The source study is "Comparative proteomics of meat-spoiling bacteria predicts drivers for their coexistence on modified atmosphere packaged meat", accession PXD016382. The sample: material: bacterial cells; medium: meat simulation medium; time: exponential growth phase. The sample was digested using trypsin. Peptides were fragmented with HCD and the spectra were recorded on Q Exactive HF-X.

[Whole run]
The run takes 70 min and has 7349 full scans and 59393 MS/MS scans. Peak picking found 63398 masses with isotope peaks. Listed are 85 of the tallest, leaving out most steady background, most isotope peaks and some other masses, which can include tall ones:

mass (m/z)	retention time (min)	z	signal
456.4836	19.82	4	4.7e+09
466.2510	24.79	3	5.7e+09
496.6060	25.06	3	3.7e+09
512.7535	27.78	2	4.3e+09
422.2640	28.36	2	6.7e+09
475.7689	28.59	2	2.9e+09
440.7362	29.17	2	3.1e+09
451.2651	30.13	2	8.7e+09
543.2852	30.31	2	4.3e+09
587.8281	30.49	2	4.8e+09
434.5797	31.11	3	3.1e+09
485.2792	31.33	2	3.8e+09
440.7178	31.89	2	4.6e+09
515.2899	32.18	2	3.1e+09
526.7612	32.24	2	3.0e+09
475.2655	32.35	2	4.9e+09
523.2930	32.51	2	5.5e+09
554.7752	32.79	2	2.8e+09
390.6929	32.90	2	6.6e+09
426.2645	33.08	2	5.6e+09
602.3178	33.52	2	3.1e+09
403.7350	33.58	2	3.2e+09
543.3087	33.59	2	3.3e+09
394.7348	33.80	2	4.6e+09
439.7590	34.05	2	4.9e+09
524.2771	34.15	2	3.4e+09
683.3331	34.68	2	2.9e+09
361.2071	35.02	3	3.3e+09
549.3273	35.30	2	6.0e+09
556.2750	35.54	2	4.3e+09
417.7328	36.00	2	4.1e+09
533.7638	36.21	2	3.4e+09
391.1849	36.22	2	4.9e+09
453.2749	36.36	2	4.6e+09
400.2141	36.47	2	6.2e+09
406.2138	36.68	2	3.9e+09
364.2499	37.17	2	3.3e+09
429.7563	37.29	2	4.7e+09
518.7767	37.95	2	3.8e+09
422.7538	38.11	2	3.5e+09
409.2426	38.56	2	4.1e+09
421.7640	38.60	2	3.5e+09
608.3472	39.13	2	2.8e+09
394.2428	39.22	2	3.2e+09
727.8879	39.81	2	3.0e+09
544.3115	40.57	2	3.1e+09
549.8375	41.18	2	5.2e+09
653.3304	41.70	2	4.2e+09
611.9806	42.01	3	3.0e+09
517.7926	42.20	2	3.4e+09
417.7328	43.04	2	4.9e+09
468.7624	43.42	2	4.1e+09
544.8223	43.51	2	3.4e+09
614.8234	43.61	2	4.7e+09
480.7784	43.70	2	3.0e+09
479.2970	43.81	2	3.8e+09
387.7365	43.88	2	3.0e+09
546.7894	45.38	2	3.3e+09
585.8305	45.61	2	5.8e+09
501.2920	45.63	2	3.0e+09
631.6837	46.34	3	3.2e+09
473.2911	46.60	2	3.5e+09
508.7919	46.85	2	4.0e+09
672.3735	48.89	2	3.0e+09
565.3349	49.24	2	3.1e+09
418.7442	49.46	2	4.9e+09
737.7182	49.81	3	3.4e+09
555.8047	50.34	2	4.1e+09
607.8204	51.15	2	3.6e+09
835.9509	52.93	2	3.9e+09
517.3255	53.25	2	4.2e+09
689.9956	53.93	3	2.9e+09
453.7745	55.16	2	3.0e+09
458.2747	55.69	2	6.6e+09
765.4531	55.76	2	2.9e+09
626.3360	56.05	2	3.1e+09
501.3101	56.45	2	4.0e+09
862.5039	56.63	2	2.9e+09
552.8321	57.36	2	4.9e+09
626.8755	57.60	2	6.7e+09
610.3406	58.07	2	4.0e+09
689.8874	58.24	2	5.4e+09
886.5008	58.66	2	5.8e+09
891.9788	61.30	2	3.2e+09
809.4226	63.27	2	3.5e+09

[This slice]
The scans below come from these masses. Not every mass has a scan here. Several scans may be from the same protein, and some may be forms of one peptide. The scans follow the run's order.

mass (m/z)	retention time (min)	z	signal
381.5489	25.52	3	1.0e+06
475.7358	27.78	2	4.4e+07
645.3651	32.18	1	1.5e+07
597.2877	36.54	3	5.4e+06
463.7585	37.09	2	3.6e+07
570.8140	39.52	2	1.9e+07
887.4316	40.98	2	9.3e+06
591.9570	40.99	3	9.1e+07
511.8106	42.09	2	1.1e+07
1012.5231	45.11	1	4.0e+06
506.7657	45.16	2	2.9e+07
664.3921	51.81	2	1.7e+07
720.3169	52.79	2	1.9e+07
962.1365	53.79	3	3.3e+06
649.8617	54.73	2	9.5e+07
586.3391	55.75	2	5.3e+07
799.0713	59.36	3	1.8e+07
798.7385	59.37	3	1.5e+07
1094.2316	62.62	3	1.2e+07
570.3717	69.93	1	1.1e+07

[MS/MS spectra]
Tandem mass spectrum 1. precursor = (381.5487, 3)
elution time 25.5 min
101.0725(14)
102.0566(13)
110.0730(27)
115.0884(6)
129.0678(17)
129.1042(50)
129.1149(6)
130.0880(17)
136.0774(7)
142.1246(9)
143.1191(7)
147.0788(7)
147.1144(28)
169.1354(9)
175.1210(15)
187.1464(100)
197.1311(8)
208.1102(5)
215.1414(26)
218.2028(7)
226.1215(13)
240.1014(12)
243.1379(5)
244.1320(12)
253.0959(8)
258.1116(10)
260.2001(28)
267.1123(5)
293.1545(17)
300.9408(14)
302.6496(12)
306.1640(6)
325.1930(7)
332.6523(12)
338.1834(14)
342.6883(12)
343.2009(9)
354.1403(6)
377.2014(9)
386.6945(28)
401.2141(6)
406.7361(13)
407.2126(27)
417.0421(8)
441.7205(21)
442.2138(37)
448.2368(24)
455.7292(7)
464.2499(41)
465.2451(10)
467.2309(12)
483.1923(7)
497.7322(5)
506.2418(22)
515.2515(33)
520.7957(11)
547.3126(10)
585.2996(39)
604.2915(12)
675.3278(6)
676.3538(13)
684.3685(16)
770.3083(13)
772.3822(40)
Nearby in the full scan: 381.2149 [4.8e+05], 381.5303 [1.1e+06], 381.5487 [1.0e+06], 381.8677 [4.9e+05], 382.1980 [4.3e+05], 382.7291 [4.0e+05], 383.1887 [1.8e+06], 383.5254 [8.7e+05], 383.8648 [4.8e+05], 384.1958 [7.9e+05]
Peak identities: y1 175.1210, y2 306.1640, y3 377.2014, y4 448.2368, y5 585.2996, y5²⁺ 293.1545, y6 684.3685, y6²⁺ 342.6883, y7²⁺ 406.7361, y8²⁺ 464.2499, y9²⁺ 520.7957, b2 215.1414, b2-H2O 197.1311, a2 187.1464, int(DKV) 343.2009, Imm-H 110.0730, Imm-R 129.1149
Best candidate: TIDKVHAAMR via the M+1 peak - high
From: LacI family DNA-binding transcriptional regulator (C122C_0948, A0A9Q3SXP3)

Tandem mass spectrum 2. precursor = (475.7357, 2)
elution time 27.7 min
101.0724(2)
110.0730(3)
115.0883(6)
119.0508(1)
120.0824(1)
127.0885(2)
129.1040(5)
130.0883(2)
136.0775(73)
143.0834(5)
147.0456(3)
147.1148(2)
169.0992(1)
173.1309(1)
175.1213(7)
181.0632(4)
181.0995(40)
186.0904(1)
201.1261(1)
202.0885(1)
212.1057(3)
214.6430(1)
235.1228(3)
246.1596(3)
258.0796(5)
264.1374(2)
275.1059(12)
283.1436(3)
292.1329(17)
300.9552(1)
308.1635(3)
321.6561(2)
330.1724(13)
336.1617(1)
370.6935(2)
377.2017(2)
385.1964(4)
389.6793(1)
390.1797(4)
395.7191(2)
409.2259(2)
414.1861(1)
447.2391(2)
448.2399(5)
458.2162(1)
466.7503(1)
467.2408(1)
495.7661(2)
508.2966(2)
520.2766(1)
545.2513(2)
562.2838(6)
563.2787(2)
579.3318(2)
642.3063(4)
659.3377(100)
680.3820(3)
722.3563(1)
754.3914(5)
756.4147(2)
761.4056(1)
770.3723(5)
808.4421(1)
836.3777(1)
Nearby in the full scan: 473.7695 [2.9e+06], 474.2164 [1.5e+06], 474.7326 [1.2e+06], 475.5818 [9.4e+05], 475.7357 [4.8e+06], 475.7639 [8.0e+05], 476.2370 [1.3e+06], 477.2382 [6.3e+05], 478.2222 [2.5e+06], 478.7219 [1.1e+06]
Peak identities: y1 175.1213, y2 246.1596, y3 377.2017, y4 448.2399, y5 562.2838, y6 659.3377, y6²⁺ 330.1724, b2 292.1329, y5-NH3 545.2513, y6-NH3 642.3063, y6-NH3²⁺ 321.6561, y7-NH3 770.3723, b2-NH3 275.1059, a2 264.1374, int(NA) 186.0904, int(PN) 212.1057, int(PNA) 283.1436, int(PNAM) 414.1861, Imm-Q 101.0724, Imm-Y 136.0775
Best candidate: YQPNAMAR - high
From: LacI family DNA-binding transcriptional regulator (C122C_0948, A0A9Q3SXP3)
Likely interfering peptide: AAQTAVAYR (2+), giving b2 143.0834, y3 409.2259, y4 508.2966, y5 579.3318, y6 680.3820, y7 808.4421

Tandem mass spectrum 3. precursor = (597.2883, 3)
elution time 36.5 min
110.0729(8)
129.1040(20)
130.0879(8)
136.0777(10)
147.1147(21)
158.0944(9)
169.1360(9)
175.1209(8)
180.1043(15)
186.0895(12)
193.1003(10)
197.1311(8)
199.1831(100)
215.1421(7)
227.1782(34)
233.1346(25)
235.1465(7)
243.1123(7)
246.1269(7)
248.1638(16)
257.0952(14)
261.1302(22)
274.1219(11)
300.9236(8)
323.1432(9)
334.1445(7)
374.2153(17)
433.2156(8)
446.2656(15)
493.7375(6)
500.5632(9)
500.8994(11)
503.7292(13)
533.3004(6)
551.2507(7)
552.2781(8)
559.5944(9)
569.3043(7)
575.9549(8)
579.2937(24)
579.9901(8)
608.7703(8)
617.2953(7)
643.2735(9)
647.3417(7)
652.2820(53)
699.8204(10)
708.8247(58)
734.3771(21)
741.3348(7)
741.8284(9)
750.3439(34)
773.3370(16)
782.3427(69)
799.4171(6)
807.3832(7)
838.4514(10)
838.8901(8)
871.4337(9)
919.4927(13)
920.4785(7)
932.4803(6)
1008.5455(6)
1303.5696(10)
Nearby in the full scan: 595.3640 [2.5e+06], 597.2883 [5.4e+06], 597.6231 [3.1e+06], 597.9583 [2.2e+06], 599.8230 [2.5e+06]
Peak identities: y1 147.1147, y2 248.1638, y4 446.2656, y5 533.3004, y6 647.3417, y7 734.3771, y8 871.4337, y9²⁺ 493.7375, y10²⁺ 551.2507, y11²⁺ 608.7703, y12²⁺ 652.2820, y13²⁺ 708.8247, y14²⁺ 782.3427, y15²⁺ 838.8901, y15³⁺ 559.5944, b2 227.1782, b3 374.2153, y1-H2O 129.1040, y1-NH3 130.0879, y12-H2O²⁺ 643.2735, y13-H2O²⁺ 699.8204, y14-CH4SO²⁺ 750.3439, y14-H2O²⁺ 773.3370, a2 199.1831, p-CH4SO³⁺ 575.9549, int(LM[Oxidation]-CO) 233.1346, int(LM[Oxidation]) 261.1302, Imm-H 110.0729
Best candidate: LLM[Oxidation]LSDDDHSNSPTTK - high
From: LacI family DNA-binding transcriptional regulator (C122C_0948, A0A9Q3SXP3)

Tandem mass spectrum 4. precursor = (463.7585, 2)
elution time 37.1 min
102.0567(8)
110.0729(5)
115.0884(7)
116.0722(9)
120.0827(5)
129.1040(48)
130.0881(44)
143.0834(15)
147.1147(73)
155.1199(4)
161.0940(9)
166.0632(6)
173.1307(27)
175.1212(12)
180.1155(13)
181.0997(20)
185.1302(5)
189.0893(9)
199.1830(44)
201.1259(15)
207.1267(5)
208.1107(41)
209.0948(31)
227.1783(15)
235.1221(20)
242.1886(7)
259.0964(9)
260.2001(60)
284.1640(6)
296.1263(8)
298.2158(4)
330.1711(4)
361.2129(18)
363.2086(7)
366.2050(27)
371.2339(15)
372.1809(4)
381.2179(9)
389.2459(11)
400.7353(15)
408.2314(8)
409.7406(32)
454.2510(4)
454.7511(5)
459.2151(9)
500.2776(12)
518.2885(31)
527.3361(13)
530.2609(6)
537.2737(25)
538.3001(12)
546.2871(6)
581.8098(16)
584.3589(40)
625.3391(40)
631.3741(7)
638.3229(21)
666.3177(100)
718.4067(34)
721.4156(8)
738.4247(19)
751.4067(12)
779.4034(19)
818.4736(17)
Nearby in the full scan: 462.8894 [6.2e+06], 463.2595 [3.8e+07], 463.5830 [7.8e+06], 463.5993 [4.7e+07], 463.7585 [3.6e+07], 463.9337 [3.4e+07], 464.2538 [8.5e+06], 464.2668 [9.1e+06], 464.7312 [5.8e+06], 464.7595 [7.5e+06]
Peak identities: y1 175.1212, y4 538.3001, y5 625.3391, y6 738.4247, b2 189.0893, b3-H2O 284.1640, a2 161.0940, p-H2O²⁺ 454.7511
Best candidate: STISSIYR - fairly high
From: Xylose-responsive transcription regulator, ROK family (C122C_1694, A0ABM9V7W9)

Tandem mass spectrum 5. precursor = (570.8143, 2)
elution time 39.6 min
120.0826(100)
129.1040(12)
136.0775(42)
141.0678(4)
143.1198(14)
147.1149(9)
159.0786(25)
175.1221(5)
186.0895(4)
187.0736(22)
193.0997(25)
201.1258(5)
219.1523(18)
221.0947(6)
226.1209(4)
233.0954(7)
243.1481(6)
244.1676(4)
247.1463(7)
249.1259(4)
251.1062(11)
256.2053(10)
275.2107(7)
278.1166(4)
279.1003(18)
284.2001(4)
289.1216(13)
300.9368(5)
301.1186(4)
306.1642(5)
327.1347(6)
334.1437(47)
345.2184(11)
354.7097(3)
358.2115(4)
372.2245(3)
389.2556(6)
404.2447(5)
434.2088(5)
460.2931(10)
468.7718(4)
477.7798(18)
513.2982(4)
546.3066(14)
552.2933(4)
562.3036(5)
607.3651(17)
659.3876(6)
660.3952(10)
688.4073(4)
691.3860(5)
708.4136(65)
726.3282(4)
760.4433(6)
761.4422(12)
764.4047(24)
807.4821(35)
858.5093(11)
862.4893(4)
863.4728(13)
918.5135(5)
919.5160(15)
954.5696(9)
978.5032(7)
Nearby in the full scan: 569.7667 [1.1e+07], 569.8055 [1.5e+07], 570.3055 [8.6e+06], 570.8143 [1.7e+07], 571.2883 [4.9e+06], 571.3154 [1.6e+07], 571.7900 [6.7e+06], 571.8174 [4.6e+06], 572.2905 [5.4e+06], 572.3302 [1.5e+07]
Peak identities: y1 147.1149, y2 275.2107, y3 389.2556, y4 460.2931, y5 607.3651, y6 708.4136, y6²⁺ 354.7097, y7 807.4821, y7²⁺ 404.2447, y8²⁺ 477.7798, y9²⁺ 513.2982, b2 187.0736, b3 334.1437, y1-H2O 129.1040, y3-NH3 372.2245, y6-NH3 691.3860, y8-H2O²⁺ 468.7718, a2 159.0786, p-NH3²⁺ 562.3036, int(AN) 186.0895, int(VT) 201.1258, int(FV-CO) 219.1523, int(NK) 243.1481, int(FV) 247.1463, int(TF) 249.1259, int(TFAN) 434.2088, Imm-F 120.0826
Best candidate: DAFVTFANKK - high
From: Xylose-responsive transcription regulator, ROK family (C122C_1694, A0ABM9V7W9)
Likely interfering peptide: YDVGFNTPTK (2+), giving b2 279.1003, y3 345.2184, y7 764.4047, y8 863.4728, y9 978.5032

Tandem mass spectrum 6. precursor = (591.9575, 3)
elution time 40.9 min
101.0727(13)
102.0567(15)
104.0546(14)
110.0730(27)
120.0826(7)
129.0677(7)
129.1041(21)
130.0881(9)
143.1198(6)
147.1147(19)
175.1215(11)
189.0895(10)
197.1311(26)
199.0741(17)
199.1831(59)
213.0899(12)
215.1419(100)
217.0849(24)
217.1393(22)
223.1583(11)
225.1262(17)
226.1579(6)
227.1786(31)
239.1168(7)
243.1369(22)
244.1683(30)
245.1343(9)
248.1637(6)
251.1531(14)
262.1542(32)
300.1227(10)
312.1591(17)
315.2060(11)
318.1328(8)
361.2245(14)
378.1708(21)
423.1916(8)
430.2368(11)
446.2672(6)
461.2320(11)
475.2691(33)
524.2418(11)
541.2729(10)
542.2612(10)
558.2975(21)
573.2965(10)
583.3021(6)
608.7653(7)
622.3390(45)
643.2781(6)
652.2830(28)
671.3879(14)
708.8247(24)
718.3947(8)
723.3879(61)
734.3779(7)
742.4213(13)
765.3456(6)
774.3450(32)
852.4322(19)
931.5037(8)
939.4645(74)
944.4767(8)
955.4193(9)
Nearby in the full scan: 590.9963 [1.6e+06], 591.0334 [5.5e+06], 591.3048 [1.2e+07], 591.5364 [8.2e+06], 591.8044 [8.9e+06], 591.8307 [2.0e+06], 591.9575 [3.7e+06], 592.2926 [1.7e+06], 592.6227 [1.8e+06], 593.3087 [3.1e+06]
Compared with scan 3, this peptide measures about 15.99 Da lighter. The peaks in common include scan 3's b2, y1, y2, y4, y7, y11²⁺, y12²⁺ and y13²⁺. Moved by the same mass, divided by the ion's charge: scan 3's y14²⁺ to 774.3450.
Peak identities: y1 147.1147, y2 248.1637, y4 446.2672, y7 734.3779, y11²⁺ 608.7653, y12²⁺ 652.2830, y13²⁺ 708.8247, y14²⁺ 774.3450, b2 227.1786, y1-H2O 129.1041, y1-NH3 130.0881, y12-H2O²⁺ 643.2781, y14-H2O²⁺ 765.3456, a2 199.1831, Imm-M 104.0546, Imm-H 110.0730
Best candidate: LLMLSDDDHSNSPTTK - high
From: LacI family DNA-binding transcriptional regulator (C122C_0948, A0A9Q3SXP3)

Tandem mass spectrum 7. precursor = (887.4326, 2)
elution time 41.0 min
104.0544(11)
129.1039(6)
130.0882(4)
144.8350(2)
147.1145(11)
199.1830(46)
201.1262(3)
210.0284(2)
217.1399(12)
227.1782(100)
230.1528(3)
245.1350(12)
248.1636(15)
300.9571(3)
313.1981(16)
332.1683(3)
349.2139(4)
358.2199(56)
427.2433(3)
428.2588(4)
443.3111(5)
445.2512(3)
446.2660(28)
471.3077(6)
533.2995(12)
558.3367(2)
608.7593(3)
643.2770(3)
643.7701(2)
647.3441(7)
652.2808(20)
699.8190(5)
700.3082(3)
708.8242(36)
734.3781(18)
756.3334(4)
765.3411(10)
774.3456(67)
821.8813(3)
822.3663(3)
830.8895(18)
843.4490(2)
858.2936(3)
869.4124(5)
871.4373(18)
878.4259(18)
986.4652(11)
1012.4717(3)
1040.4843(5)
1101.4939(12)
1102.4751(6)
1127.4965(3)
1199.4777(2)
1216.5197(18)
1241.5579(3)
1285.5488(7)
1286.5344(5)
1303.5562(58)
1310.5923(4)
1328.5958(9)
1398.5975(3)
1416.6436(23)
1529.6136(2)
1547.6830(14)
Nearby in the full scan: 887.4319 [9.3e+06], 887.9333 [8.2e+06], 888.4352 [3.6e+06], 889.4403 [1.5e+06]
The same neutral mass as scan 6, at another charge and at about the same time. Recurring here: that scan's y1, y2, y4, y7, y11²⁺, y12²⁺, y13²⁺ and y14²⁺.
Peak identities: y1 147.1145, y2 248.1636, y3 349.2139, y4 446.2660, y5 533.2995, y6 647.3441, y7 734.3781, y8 871.4373, y9 986.4652, y10 1101.4939, y11 1216.5197, y11²⁺ 608.7593, y12 1303.5562, y12²⁺ 652.2808, y13 1416.6436, y13²⁺ 708.8242, y14 1547.6830, y14²⁺ 774.3456, y15²⁺ 830.8895, b2 227.1782, b3 358.2199, b4 471.3077, b5 558.3367, b9 1040.4843, b11 1241.5579, b12 1328.5958, y1-H2O 129.1039, y1-NH3 130.0882, y2-H2O 230.1528, y4-H2O 428.2588, y12-H2O 1285.5488, y12-NH3 1286.5344, y12-H2O²⁺ 643.2770, y12-NH3²⁺ 643.7701, y13-H2O²⁺ 699.8190, y13-NH3²⁺ 700.3082, y14-H2O²⁺ 765.3411, y15-H2O²⁺ 821.8813, b12-H2O 1310.5923, a2 199.1830, a4 443.3111, p-H2O²⁺ 878.4259, int(LS) 201.1262, int(LM-CO) 217.1399, int(LM) 245.1350, int(MLS) 332.1683, int(LMLS) 445.2512, Imm-M 104.0544
Best candidate: LLMLSDDDHSNSPTTK - high
From: LacI family DNA-binding transcriptional regulator (C122C_0948, A0A9Q3SXP3)

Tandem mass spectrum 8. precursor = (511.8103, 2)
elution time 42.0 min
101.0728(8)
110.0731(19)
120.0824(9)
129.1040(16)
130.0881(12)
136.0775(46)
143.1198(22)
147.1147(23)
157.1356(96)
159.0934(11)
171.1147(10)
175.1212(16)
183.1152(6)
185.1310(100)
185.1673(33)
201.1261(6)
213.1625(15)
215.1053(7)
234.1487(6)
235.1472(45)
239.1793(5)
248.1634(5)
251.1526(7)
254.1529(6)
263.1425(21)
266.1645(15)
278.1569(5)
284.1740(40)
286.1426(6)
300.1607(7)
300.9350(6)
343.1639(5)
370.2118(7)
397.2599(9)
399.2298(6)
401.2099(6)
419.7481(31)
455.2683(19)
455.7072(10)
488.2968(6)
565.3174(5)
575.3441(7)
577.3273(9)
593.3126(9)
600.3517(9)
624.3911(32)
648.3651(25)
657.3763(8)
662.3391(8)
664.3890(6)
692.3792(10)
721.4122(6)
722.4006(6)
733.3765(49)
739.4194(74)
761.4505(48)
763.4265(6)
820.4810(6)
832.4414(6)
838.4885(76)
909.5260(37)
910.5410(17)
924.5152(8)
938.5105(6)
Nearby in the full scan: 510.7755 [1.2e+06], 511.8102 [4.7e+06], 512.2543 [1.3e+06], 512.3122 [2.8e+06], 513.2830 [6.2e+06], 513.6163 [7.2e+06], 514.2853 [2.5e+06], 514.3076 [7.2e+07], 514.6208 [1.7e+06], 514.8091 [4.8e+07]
Peak identities: y1 147.1147, y2 284.1740, y3 397.2599, y5 624.3911, y6 739.4194, y6²⁺ 370.2118, y7 838.4885, y7²⁺ 419.7481, y8 909.5260, y8²⁺ 455.2683, b2 185.1310, b4 399.2298, y1-H2O 129.1040, y1-NH3 130.0881, y2-H2O 266.1645, y6-H2O 721.4122, y7-H2O 820.4810, a2 157.1356, int(AV-CO) 143.1198, int(AV) 171.1147, int(VD) 215.1053, int(LH) 251.1526, int(AVD) 286.1426, int(DLN) 343.1639, Imm-H 110.0731
Best candidate: LAVDLNLHK - high
From: Xylose-responsive transcription regulator, ROK family (C122C_1694, A0ABM9V7W9)

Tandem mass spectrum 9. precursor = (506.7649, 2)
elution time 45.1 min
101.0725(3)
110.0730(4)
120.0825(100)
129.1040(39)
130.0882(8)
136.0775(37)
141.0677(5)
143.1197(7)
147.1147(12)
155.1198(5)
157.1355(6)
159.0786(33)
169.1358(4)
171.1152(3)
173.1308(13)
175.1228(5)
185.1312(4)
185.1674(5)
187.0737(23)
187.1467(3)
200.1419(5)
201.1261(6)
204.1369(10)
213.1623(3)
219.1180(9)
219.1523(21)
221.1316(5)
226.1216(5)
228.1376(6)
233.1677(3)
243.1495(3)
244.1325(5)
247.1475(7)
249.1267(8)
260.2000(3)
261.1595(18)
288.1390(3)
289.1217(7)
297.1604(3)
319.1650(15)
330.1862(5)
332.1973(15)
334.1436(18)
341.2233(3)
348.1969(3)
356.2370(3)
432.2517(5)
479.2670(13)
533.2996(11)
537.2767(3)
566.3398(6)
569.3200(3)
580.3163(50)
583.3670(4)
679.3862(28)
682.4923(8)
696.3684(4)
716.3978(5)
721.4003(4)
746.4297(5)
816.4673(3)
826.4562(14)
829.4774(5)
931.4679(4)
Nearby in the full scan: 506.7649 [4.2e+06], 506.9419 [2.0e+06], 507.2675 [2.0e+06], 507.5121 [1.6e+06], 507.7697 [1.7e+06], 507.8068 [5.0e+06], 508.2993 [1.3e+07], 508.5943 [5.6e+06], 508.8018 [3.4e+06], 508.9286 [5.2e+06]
Relative to scan 5, the neutral mass is about 128.10 Da lighter. The peaks in common include that scan's b2, b3 and y1. Shifted by that mass: that scan's y3 to 261.1595 (y2 here), y4 to 332.1973 (y3 here), y5 to 479.2670 (y4 here), y6 to 580.3163 (y5 here), y7 to 679.3862 (y6 here).
Peak identities: y1 147.1147, y2 261.1595, y3 332.1973, y4 479.2670, y5 580.3163, y6 679.3862, y7 826.4562, b2 187.0737, b3 334.1436, y1-H2O 129.1040, y1-NH3 130.0882, y2-H2O 243.1495, y2-NH3 244.1325, a2 159.0786, int(VT-CO) 173.1308, int(VT) 201.1261, int(FV-CO) 219.1523, int(TF-CO) 221.1316, int(FV) 247.1475, int(TF) 249.1267, int(FVT-H2O) 330.1862, int(FVT) 348.1969, Imm-F 120.0825
Best candidate: DAFVTFANK - high
From: Xylose-responsive transcription regulator, ROK family (C122C_1694, A0ABM9V7W9)

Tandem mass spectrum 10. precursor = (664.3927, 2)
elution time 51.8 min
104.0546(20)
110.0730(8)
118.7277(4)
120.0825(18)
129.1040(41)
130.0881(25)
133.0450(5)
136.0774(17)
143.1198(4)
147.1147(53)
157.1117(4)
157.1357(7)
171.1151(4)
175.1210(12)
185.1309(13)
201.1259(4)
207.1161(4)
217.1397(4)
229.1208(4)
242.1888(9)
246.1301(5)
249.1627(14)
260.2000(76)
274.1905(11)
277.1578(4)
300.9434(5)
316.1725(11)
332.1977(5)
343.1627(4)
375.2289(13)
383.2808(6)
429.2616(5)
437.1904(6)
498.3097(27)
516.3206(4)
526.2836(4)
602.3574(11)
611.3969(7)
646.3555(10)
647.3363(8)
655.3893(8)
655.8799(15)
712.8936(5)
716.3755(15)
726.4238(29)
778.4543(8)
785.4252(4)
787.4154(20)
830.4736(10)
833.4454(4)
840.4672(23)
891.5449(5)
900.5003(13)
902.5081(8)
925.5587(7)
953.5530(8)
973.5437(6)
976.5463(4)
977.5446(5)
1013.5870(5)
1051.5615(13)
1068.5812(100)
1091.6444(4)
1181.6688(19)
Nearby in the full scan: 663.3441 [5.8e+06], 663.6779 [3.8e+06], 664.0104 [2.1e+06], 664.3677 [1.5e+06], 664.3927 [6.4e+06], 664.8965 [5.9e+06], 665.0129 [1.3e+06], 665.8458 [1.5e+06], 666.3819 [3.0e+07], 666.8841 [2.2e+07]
Peak identities: y1 147.1147, y2 260.2000, y3 375.2289, y5 602.3574, y7 830.4736, b3 383.2808, b4 498.3097, b5 611.3969, b6 726.4238, b7 840.4672, b8 953.5530, b9 1068.5812, b10 1181.6688, y1-H2O 129.1040, y1-NH3 130.0881, y2-H2O 242.1888, b9-NH3 1051.5615, b9-NH3²⁺ 526.2836, a8 925.5587, p-H2O²⁺ 655.3893, p-NH3²⁺ 655.8799, int(LD-CO) 201.1259, int(LD) 229.1208, int(LDN) 343.1627
Best candidate: RILDLDNLDLK - high
From: Xylose-responsive transcription regulator, ROK family (C122C_1694, A0ABM9V7W9)
Likely interfering peptide: LAMLLAGQENIR (2+), giving y1 175.1210, b2 185.1309, b3 316.1725, b4 429.2616, y6 716.3755, y7 787.4154, y8 900.5003, y9 1013.5870

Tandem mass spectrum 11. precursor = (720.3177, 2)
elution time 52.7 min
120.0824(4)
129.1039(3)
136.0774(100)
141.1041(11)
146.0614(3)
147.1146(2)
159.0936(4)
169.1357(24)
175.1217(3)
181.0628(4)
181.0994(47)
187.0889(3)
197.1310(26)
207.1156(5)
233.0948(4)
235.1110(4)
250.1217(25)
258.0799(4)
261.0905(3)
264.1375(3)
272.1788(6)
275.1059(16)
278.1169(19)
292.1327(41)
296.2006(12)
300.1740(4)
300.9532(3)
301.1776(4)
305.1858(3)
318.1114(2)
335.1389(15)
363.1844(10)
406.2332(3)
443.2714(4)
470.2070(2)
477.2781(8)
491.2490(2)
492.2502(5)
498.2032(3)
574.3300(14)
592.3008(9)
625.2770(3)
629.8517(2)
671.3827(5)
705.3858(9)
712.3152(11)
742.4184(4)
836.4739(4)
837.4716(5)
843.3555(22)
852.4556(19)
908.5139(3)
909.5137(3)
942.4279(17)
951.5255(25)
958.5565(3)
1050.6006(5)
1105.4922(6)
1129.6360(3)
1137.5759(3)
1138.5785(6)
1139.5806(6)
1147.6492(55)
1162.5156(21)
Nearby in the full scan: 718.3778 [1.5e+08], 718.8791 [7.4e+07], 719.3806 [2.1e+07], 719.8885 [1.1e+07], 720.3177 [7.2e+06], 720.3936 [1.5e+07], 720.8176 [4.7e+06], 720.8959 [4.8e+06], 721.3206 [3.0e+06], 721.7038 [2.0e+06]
Peak identities: y1 175.1217, y3 363.1844, y5 625.2770, y6 712.3152, y7 843.3555, y8 942.4279, y9 1105.4922, y10 1162.5156, b2 278.1169, b3 335.1389, b4 498.2032, b2-NH3 261.0905, b3-NH3 318.1114, a2 250.1217, a4 470.2070, Imm-F 120.0824, Imm-Y 136.0774
Best candidate: NYGYVMSFDMGR - high
From: Xylose-responsive transcription regulator, ROK family (C122C_1694, A0ABM9V7W9)
Likely interfering peptide: YQPVVFLDATTGK (2+), giving y1 147.1146, b2 292.1327, y3 305.1858, y4 406.2332, y6 592.3008, y7 705.3858, y8 852.4556, y9 951.5255, y10 1050.6006, y11 1147.6492

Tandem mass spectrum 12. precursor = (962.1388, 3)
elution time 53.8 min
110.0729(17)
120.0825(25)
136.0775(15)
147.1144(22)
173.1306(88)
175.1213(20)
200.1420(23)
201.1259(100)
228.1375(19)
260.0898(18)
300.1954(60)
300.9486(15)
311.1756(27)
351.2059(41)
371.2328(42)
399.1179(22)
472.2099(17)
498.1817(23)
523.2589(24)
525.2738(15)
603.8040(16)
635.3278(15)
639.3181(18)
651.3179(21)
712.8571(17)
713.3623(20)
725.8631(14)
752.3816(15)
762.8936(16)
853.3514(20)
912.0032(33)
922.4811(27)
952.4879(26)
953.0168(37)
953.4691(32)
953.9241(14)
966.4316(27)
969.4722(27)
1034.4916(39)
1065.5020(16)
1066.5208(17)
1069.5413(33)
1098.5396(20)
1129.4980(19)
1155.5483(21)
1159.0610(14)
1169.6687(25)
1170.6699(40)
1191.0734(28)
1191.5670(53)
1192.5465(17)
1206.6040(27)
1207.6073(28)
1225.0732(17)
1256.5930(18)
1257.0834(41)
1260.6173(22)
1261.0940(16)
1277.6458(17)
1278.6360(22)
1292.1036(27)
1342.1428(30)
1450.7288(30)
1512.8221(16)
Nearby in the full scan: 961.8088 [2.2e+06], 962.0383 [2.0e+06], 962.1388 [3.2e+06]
Peak identities: y1 175.1213, y5 635.3278, y8 966.4316, y9 1129.4980, y16²⁺ 969.4722, y19²⁺ 1155.5483, y20²⁺ 1191.0734, y21²⁺ 1256.5930, y22²⁺ 1292.1036, b2 201.1259, b3 300.1954, b4 371.2328, y9-CH4SO 1065.5020, y20-CH4SO²⁺ 1159.0610, b22-NH3²⁺ 1225.0732, a2 173.1306, Imm-Y 136.0775, y20²⁺ iso1 1191.5670
Best candidate: SIVAMADQEPVRVEDLYSEDAM[Oxidation]LER via the M+2 peak - fairly high
From: Xylose-responsive transcription regulator, ROK family (C122C_1694, A0ABM9V7W9)

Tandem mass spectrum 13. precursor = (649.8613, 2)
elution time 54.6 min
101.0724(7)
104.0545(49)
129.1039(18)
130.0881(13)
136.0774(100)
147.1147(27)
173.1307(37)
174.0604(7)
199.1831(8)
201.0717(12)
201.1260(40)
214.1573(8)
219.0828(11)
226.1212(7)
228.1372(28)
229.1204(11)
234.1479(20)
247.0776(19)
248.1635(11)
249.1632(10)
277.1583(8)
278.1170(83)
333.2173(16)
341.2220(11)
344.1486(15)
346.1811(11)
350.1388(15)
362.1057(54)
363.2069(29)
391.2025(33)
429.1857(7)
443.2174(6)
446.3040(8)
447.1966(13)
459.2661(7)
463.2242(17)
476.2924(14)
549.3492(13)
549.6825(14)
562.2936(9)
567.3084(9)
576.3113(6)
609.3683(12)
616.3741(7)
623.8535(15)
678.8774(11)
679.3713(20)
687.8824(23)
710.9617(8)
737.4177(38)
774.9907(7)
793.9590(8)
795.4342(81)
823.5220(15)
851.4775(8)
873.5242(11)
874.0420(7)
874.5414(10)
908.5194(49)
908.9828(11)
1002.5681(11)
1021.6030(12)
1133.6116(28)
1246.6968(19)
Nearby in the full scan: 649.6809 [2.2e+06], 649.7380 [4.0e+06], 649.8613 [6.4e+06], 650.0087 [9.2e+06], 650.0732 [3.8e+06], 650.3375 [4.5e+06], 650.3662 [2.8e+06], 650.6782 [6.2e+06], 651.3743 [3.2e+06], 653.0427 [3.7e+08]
Peak identities: y1 147.1147, y2 234.1479, y3 333.2173, y4 446.3040, y5 609.3683, y7 795.4342, y8 908.5194, y9 1021.6030, b3 278.1170, b4 391.2025, y1-H2O 129.1039, y1-NH3 130.0881, a4 363.2069, int(GEY) 350.1388, int(LGEY) 463.2242, Imm-Y 136.0774
Best candidate: GGYLLGEYLVSK - high
From: LacI family DNA-binding transcriptional regulator (C122C_0948, A0A9Q3SXP3)

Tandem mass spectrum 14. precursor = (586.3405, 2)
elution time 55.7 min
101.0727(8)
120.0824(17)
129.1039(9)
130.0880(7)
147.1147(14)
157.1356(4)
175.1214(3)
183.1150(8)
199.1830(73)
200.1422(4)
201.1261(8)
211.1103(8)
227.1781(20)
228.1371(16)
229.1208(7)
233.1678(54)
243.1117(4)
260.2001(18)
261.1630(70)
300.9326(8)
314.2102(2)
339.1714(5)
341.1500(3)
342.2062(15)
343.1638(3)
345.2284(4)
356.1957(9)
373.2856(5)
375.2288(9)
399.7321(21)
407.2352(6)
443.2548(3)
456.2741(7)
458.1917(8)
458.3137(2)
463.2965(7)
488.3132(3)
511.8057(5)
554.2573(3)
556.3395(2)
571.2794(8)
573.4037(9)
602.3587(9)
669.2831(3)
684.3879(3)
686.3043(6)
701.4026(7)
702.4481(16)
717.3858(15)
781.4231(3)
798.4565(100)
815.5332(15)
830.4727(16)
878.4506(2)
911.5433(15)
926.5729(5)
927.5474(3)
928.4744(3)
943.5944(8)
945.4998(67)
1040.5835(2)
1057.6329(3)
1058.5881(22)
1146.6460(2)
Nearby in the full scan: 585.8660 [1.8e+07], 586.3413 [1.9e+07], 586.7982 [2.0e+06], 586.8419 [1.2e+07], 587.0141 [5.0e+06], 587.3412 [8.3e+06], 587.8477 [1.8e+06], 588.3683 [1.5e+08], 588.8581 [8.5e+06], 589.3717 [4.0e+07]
Against scan 10, this peptide measures about 156.10 Da lighter. Recurring here: scan 10's y1, y2, y3, y5 and y7. Shifted by that mass: scan 10's b3 to 227.1781 (b2 here), b4 to 342.2062 (b3 here).
Peak identities: y1 147.1147, y2 260.2001, y3 375.2288, y4 488.3132, y5 602.3587, y6 717.3858, y7 830.4727, y8 945.4998, y9 1058.5881, b2 227.1781, b3 342.2062, y1-H2O 129.1039, y1-NH3 130.0880, y8-NH3 928.4744, y9-H2O 1040.5835, a2 199.1830, a3 314.2102, int(LDN) 343.1638, int(DLDN) 458.1917
Best candidate: ILDLDNLDLK - high
From: Xylose-responsive transcription regulator, ROK family (C122C_1694, A0ABM9V7W9)
Likely interfering peptide: LNQLESLLIK (2+), giving b2 228.1371, b3 356.1957, y3 373.2856, y5 573.4037, y6 702.4481, y7 815.5332, y8 943.5944, y9 1057.6329

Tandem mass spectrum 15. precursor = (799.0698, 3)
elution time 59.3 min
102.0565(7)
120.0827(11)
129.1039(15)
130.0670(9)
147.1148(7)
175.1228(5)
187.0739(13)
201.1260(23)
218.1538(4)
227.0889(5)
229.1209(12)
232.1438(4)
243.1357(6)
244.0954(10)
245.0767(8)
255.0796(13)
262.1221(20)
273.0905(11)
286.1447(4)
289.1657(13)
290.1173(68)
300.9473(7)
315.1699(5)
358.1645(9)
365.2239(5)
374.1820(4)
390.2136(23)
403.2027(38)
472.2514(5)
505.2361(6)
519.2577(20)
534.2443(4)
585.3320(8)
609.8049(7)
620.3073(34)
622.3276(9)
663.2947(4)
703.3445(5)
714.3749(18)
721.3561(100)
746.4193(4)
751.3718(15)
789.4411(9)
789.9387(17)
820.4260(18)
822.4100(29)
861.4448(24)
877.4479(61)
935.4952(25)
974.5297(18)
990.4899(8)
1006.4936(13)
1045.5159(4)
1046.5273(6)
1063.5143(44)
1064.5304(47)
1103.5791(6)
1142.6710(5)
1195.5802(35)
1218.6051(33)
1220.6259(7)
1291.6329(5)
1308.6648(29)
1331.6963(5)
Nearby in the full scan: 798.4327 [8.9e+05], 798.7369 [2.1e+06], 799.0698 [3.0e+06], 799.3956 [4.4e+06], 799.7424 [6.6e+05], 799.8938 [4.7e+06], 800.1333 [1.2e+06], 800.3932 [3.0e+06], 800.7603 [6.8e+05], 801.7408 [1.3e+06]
Peak identities: y1 175.1228, y2 232.1438, y3 289.1657, y4 390.2136, y5 519.2577, y6 620.3073, y7 721.3561, y8 820.4260, y9 877.4479, y10 1006.4936, y11 1063.5143, y13 1291.6329, b2 229.1209, b5 585.3320, b6 714.3749, b7 861.4448, b8 974.5297, b9 1103.5791, b10 1218.6051, b10²⁺ 609.8049, b11 1331.6963, y7-H2O 703.3445, a2 201.1260, int(GE) 187.0739, int(LE) 243.1357, int(GEG) 244.0954, int(DLG) 286.1447, int(IED) 358.1645, int(FIED) 505.2361, Imm-E 102.0565, Imm-F 120.0827
Best candidate: DLDKLEFIEDLGEGVTTETGGR via the M+1 peak - high
From: Xylose-responsive transcription regulator, ROK family (C122C_1694, A0ABM9V7W9)

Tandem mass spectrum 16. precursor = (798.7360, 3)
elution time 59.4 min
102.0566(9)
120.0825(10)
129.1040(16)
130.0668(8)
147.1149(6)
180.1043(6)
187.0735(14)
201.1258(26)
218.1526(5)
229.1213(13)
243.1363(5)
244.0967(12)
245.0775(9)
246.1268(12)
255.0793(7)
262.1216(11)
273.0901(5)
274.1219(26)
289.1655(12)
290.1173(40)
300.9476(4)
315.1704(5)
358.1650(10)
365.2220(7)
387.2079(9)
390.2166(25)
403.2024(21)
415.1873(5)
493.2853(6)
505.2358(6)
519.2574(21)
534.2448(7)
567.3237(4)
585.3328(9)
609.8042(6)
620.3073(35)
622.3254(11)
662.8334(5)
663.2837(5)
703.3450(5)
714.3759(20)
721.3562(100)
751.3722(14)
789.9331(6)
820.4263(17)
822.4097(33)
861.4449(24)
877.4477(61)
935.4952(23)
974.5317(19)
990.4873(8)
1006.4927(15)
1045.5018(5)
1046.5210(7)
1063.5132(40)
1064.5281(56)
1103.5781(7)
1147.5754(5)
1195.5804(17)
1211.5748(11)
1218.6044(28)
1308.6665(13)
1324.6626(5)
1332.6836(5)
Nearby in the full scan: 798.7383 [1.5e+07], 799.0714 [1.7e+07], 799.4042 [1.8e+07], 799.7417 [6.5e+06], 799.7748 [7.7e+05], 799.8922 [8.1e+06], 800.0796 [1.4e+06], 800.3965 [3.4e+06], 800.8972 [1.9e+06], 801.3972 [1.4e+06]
Peak identities: y3 289.1655, y4 390.2166, y5 519.2574, y6 620.3073, y7 721.3562, y8 820.4263, y9 877.4477, y10 1006.4927, y11 1063.5132, b2 229.1213, b5 585.3328, b6 714.3759, b7 861.4449, b8 974.5317, b9 1103.5781, b10 1218.6044, b10²⁺ 609.8042, y7-H2O 703.3450, y11-H2O 1045.5018, b5-H2O 567.3237, a2 201.1258, int(GE) 187.0735, int(LE) 243.1363, int(GEG) 244.0967, int(ED) 245.0775, int(IED) 358.1650, int(EDLG) 415.1873, int(FIED) 505.2358, Imm-E 102.0566, Imm-F 120.0825
Best candidate: DLDKLEFIEDLGEGVTTETGGR - high
From: Xylose-responsive transcription regulator, ROK family (C122C_1694, A0ABM9V7W9)
Likely interfering peptide: SWLM[Oxidation]ELAEEQFAK (2+), giving y1 147.1149, y2 218.1526, b2 274.1219, y3 365.2220, b3 387.2079, y4 493.2853, b4 534.2448, y5 622.3254, y6 751.3722, y7 822.4097, y8 935.4952, y10 1211.5748, y11 1324.6626

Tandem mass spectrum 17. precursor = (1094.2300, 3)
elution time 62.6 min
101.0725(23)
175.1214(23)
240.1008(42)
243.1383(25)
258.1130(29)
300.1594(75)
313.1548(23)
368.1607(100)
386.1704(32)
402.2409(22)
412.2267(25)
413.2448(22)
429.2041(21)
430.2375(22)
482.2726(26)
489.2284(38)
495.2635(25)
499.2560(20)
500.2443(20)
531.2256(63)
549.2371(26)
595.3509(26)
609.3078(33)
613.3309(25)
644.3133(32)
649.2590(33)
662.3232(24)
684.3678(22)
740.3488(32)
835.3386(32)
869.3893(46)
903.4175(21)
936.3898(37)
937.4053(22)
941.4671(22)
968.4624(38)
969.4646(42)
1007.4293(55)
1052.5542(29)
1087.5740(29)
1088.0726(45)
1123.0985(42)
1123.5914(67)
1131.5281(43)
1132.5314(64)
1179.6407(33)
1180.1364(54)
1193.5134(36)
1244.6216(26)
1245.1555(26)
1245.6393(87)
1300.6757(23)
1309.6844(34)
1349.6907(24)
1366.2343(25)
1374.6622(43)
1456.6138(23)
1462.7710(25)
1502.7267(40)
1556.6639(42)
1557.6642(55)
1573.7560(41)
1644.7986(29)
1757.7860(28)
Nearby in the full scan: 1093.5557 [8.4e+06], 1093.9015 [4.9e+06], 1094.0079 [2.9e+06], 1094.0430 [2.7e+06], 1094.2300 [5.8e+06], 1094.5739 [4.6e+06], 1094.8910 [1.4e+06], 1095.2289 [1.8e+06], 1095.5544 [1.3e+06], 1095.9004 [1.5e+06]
Peak identities: y4 482.2726, y5 595.3509, y7²⁺ 412.2267, y12 1349.6907, y13 1462.7710, y19²⁺ 1052.5542, y20²⁺ 1088.0726, y21²⁺ 1123.5914, y22²⁺ 1180.1364, y23²⁺ 1245.6393, y24²⁺ 1309.6844, y25²⁺ 1366.2343, b2 258.1130, b3 386.1704, b4 549.2371, b5 662.3232, y24-H2O²⁺ 1300.6757, b2-H2O 240.1008, b3-H2O 368.1607, b4-H2O 531.2256, b5-H2O 644.3133, b7-H2O 903.4175, int(EGI) 300.1594, int(EGII) 413.2448, Imm-Q 101.0725
Best candidate: EQQYLQMLAAN[Deamidated]QVEGIITSSHNLDIATYK via the M+1 peak - medium; EQQYLQMLAANQ[Deamidated]VEGIITSSHNLDIATYK via the M+1 peak - very low
From: LacI family DNA-binding transcriptional regulator (C122C_0948, A0A9Q3SXP3)

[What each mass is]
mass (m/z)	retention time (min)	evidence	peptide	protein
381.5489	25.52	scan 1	TIDKVHAAMR via the M+1 peak	LacI family DNA-binding transcriptional regulator (A0A9Q3SXP3)
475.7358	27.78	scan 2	YQPNAMAR	LacI family DNA-binding transcriptional regulator (A0A9Q3SXP3)
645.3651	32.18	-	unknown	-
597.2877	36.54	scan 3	LLM[Oxidation]LSDDDHSNSPTTK	LacI family DNA-binding transcriptional regulator (A0A9Q3SXP3)
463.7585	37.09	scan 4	STISSIYR	Xylose-responsive transcription regulator, ROK family (A0ABM9V7W9)
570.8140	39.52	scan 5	DAFVTFANKK	Xylose-responsive transcription regulator, ROK family (A0ABM9V7W9)
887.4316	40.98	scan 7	LLMLSDDDHSNSPTTK	LacI family DNA-binding transcriptional regulator (A0A9Q3SXP3)
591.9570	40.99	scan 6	LLMLSDDDHSNSPTTK	LacI family DNA-binding transcriptional regulator (A0A9Q3SXP3)
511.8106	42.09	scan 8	LAVDLNLHK	Xylose-responsive transcription regulator, ROK family (A0ABM9V7W9)
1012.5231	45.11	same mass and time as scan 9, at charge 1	DAFVTFANK	Xylose-responsive transcription regulator, ROK family (A0ABM9V7W9)
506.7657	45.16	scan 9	DAFVTFANK	Xylose-responsive transcription regulator, ROK family (A0ABM9V7W9)
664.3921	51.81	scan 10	RILDLDNLDLK	Xylose-responsive transcription regulator, ROK family (A0ABM9V7W9)
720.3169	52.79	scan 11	NYGYVMSFDMGR	Xylose-responsive transcription regulator, ROK family (A0ABM9V7W9)
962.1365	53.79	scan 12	SIVAMADQEPVRVEDLYSEDAM[Oxidation]LER via the M+2 peak	Xylose-responsive transcription regulator, ROK family (A0ABM9V7W9)
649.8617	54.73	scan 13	GGYLLGEYLVSK	LacI family DNA-binding transcriptional regulator (A0A9Q3SXP3)
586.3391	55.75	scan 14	ILDLDNLDLK	Xylose-responsive transcription regulator, ROK family (A0ABM9V7W9)
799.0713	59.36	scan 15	DLDKLEFIEDLGEGVTTETGGR via the M+1 peak	Xylose-responsive transcription regulator, ROK family (A0ABM9V7W9)
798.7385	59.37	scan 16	DLDKLEFIEDLGEGVTTETGGR	Xylose-responsive transcription regulator, ROK family (A0ABM9V7W9)
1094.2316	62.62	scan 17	EQQYLQMLAAN[Deamidated]QVEGIITSSHNLDIATYK via the M+1 peak (uncertain)	LacI family DNA-binding transcriptional regulator (A0A9Q3SXP3)
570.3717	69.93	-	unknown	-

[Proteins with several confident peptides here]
- Scans 1, 2, 3, 6, 7, 13 and 17: 5 peptides of LacI family DNA-binding transcriptional regulator (C122C_0948, A0A9Q3SXP3). These scans cover residues 33-42, 46-53, 105-133, 160-171 and 176-191 of its 322 residues.
- Scans 4, 5, 8, 9, 10, 11, 12, 14, 15 and 16: 9 peptides of Xylose-responsive transcription regulator, ROK family (C122C_1694, A0ABM9V7W9). These scans cover residues 32-70, 80-91, 245-269, 282-291 and 376-386 of its 389 residues.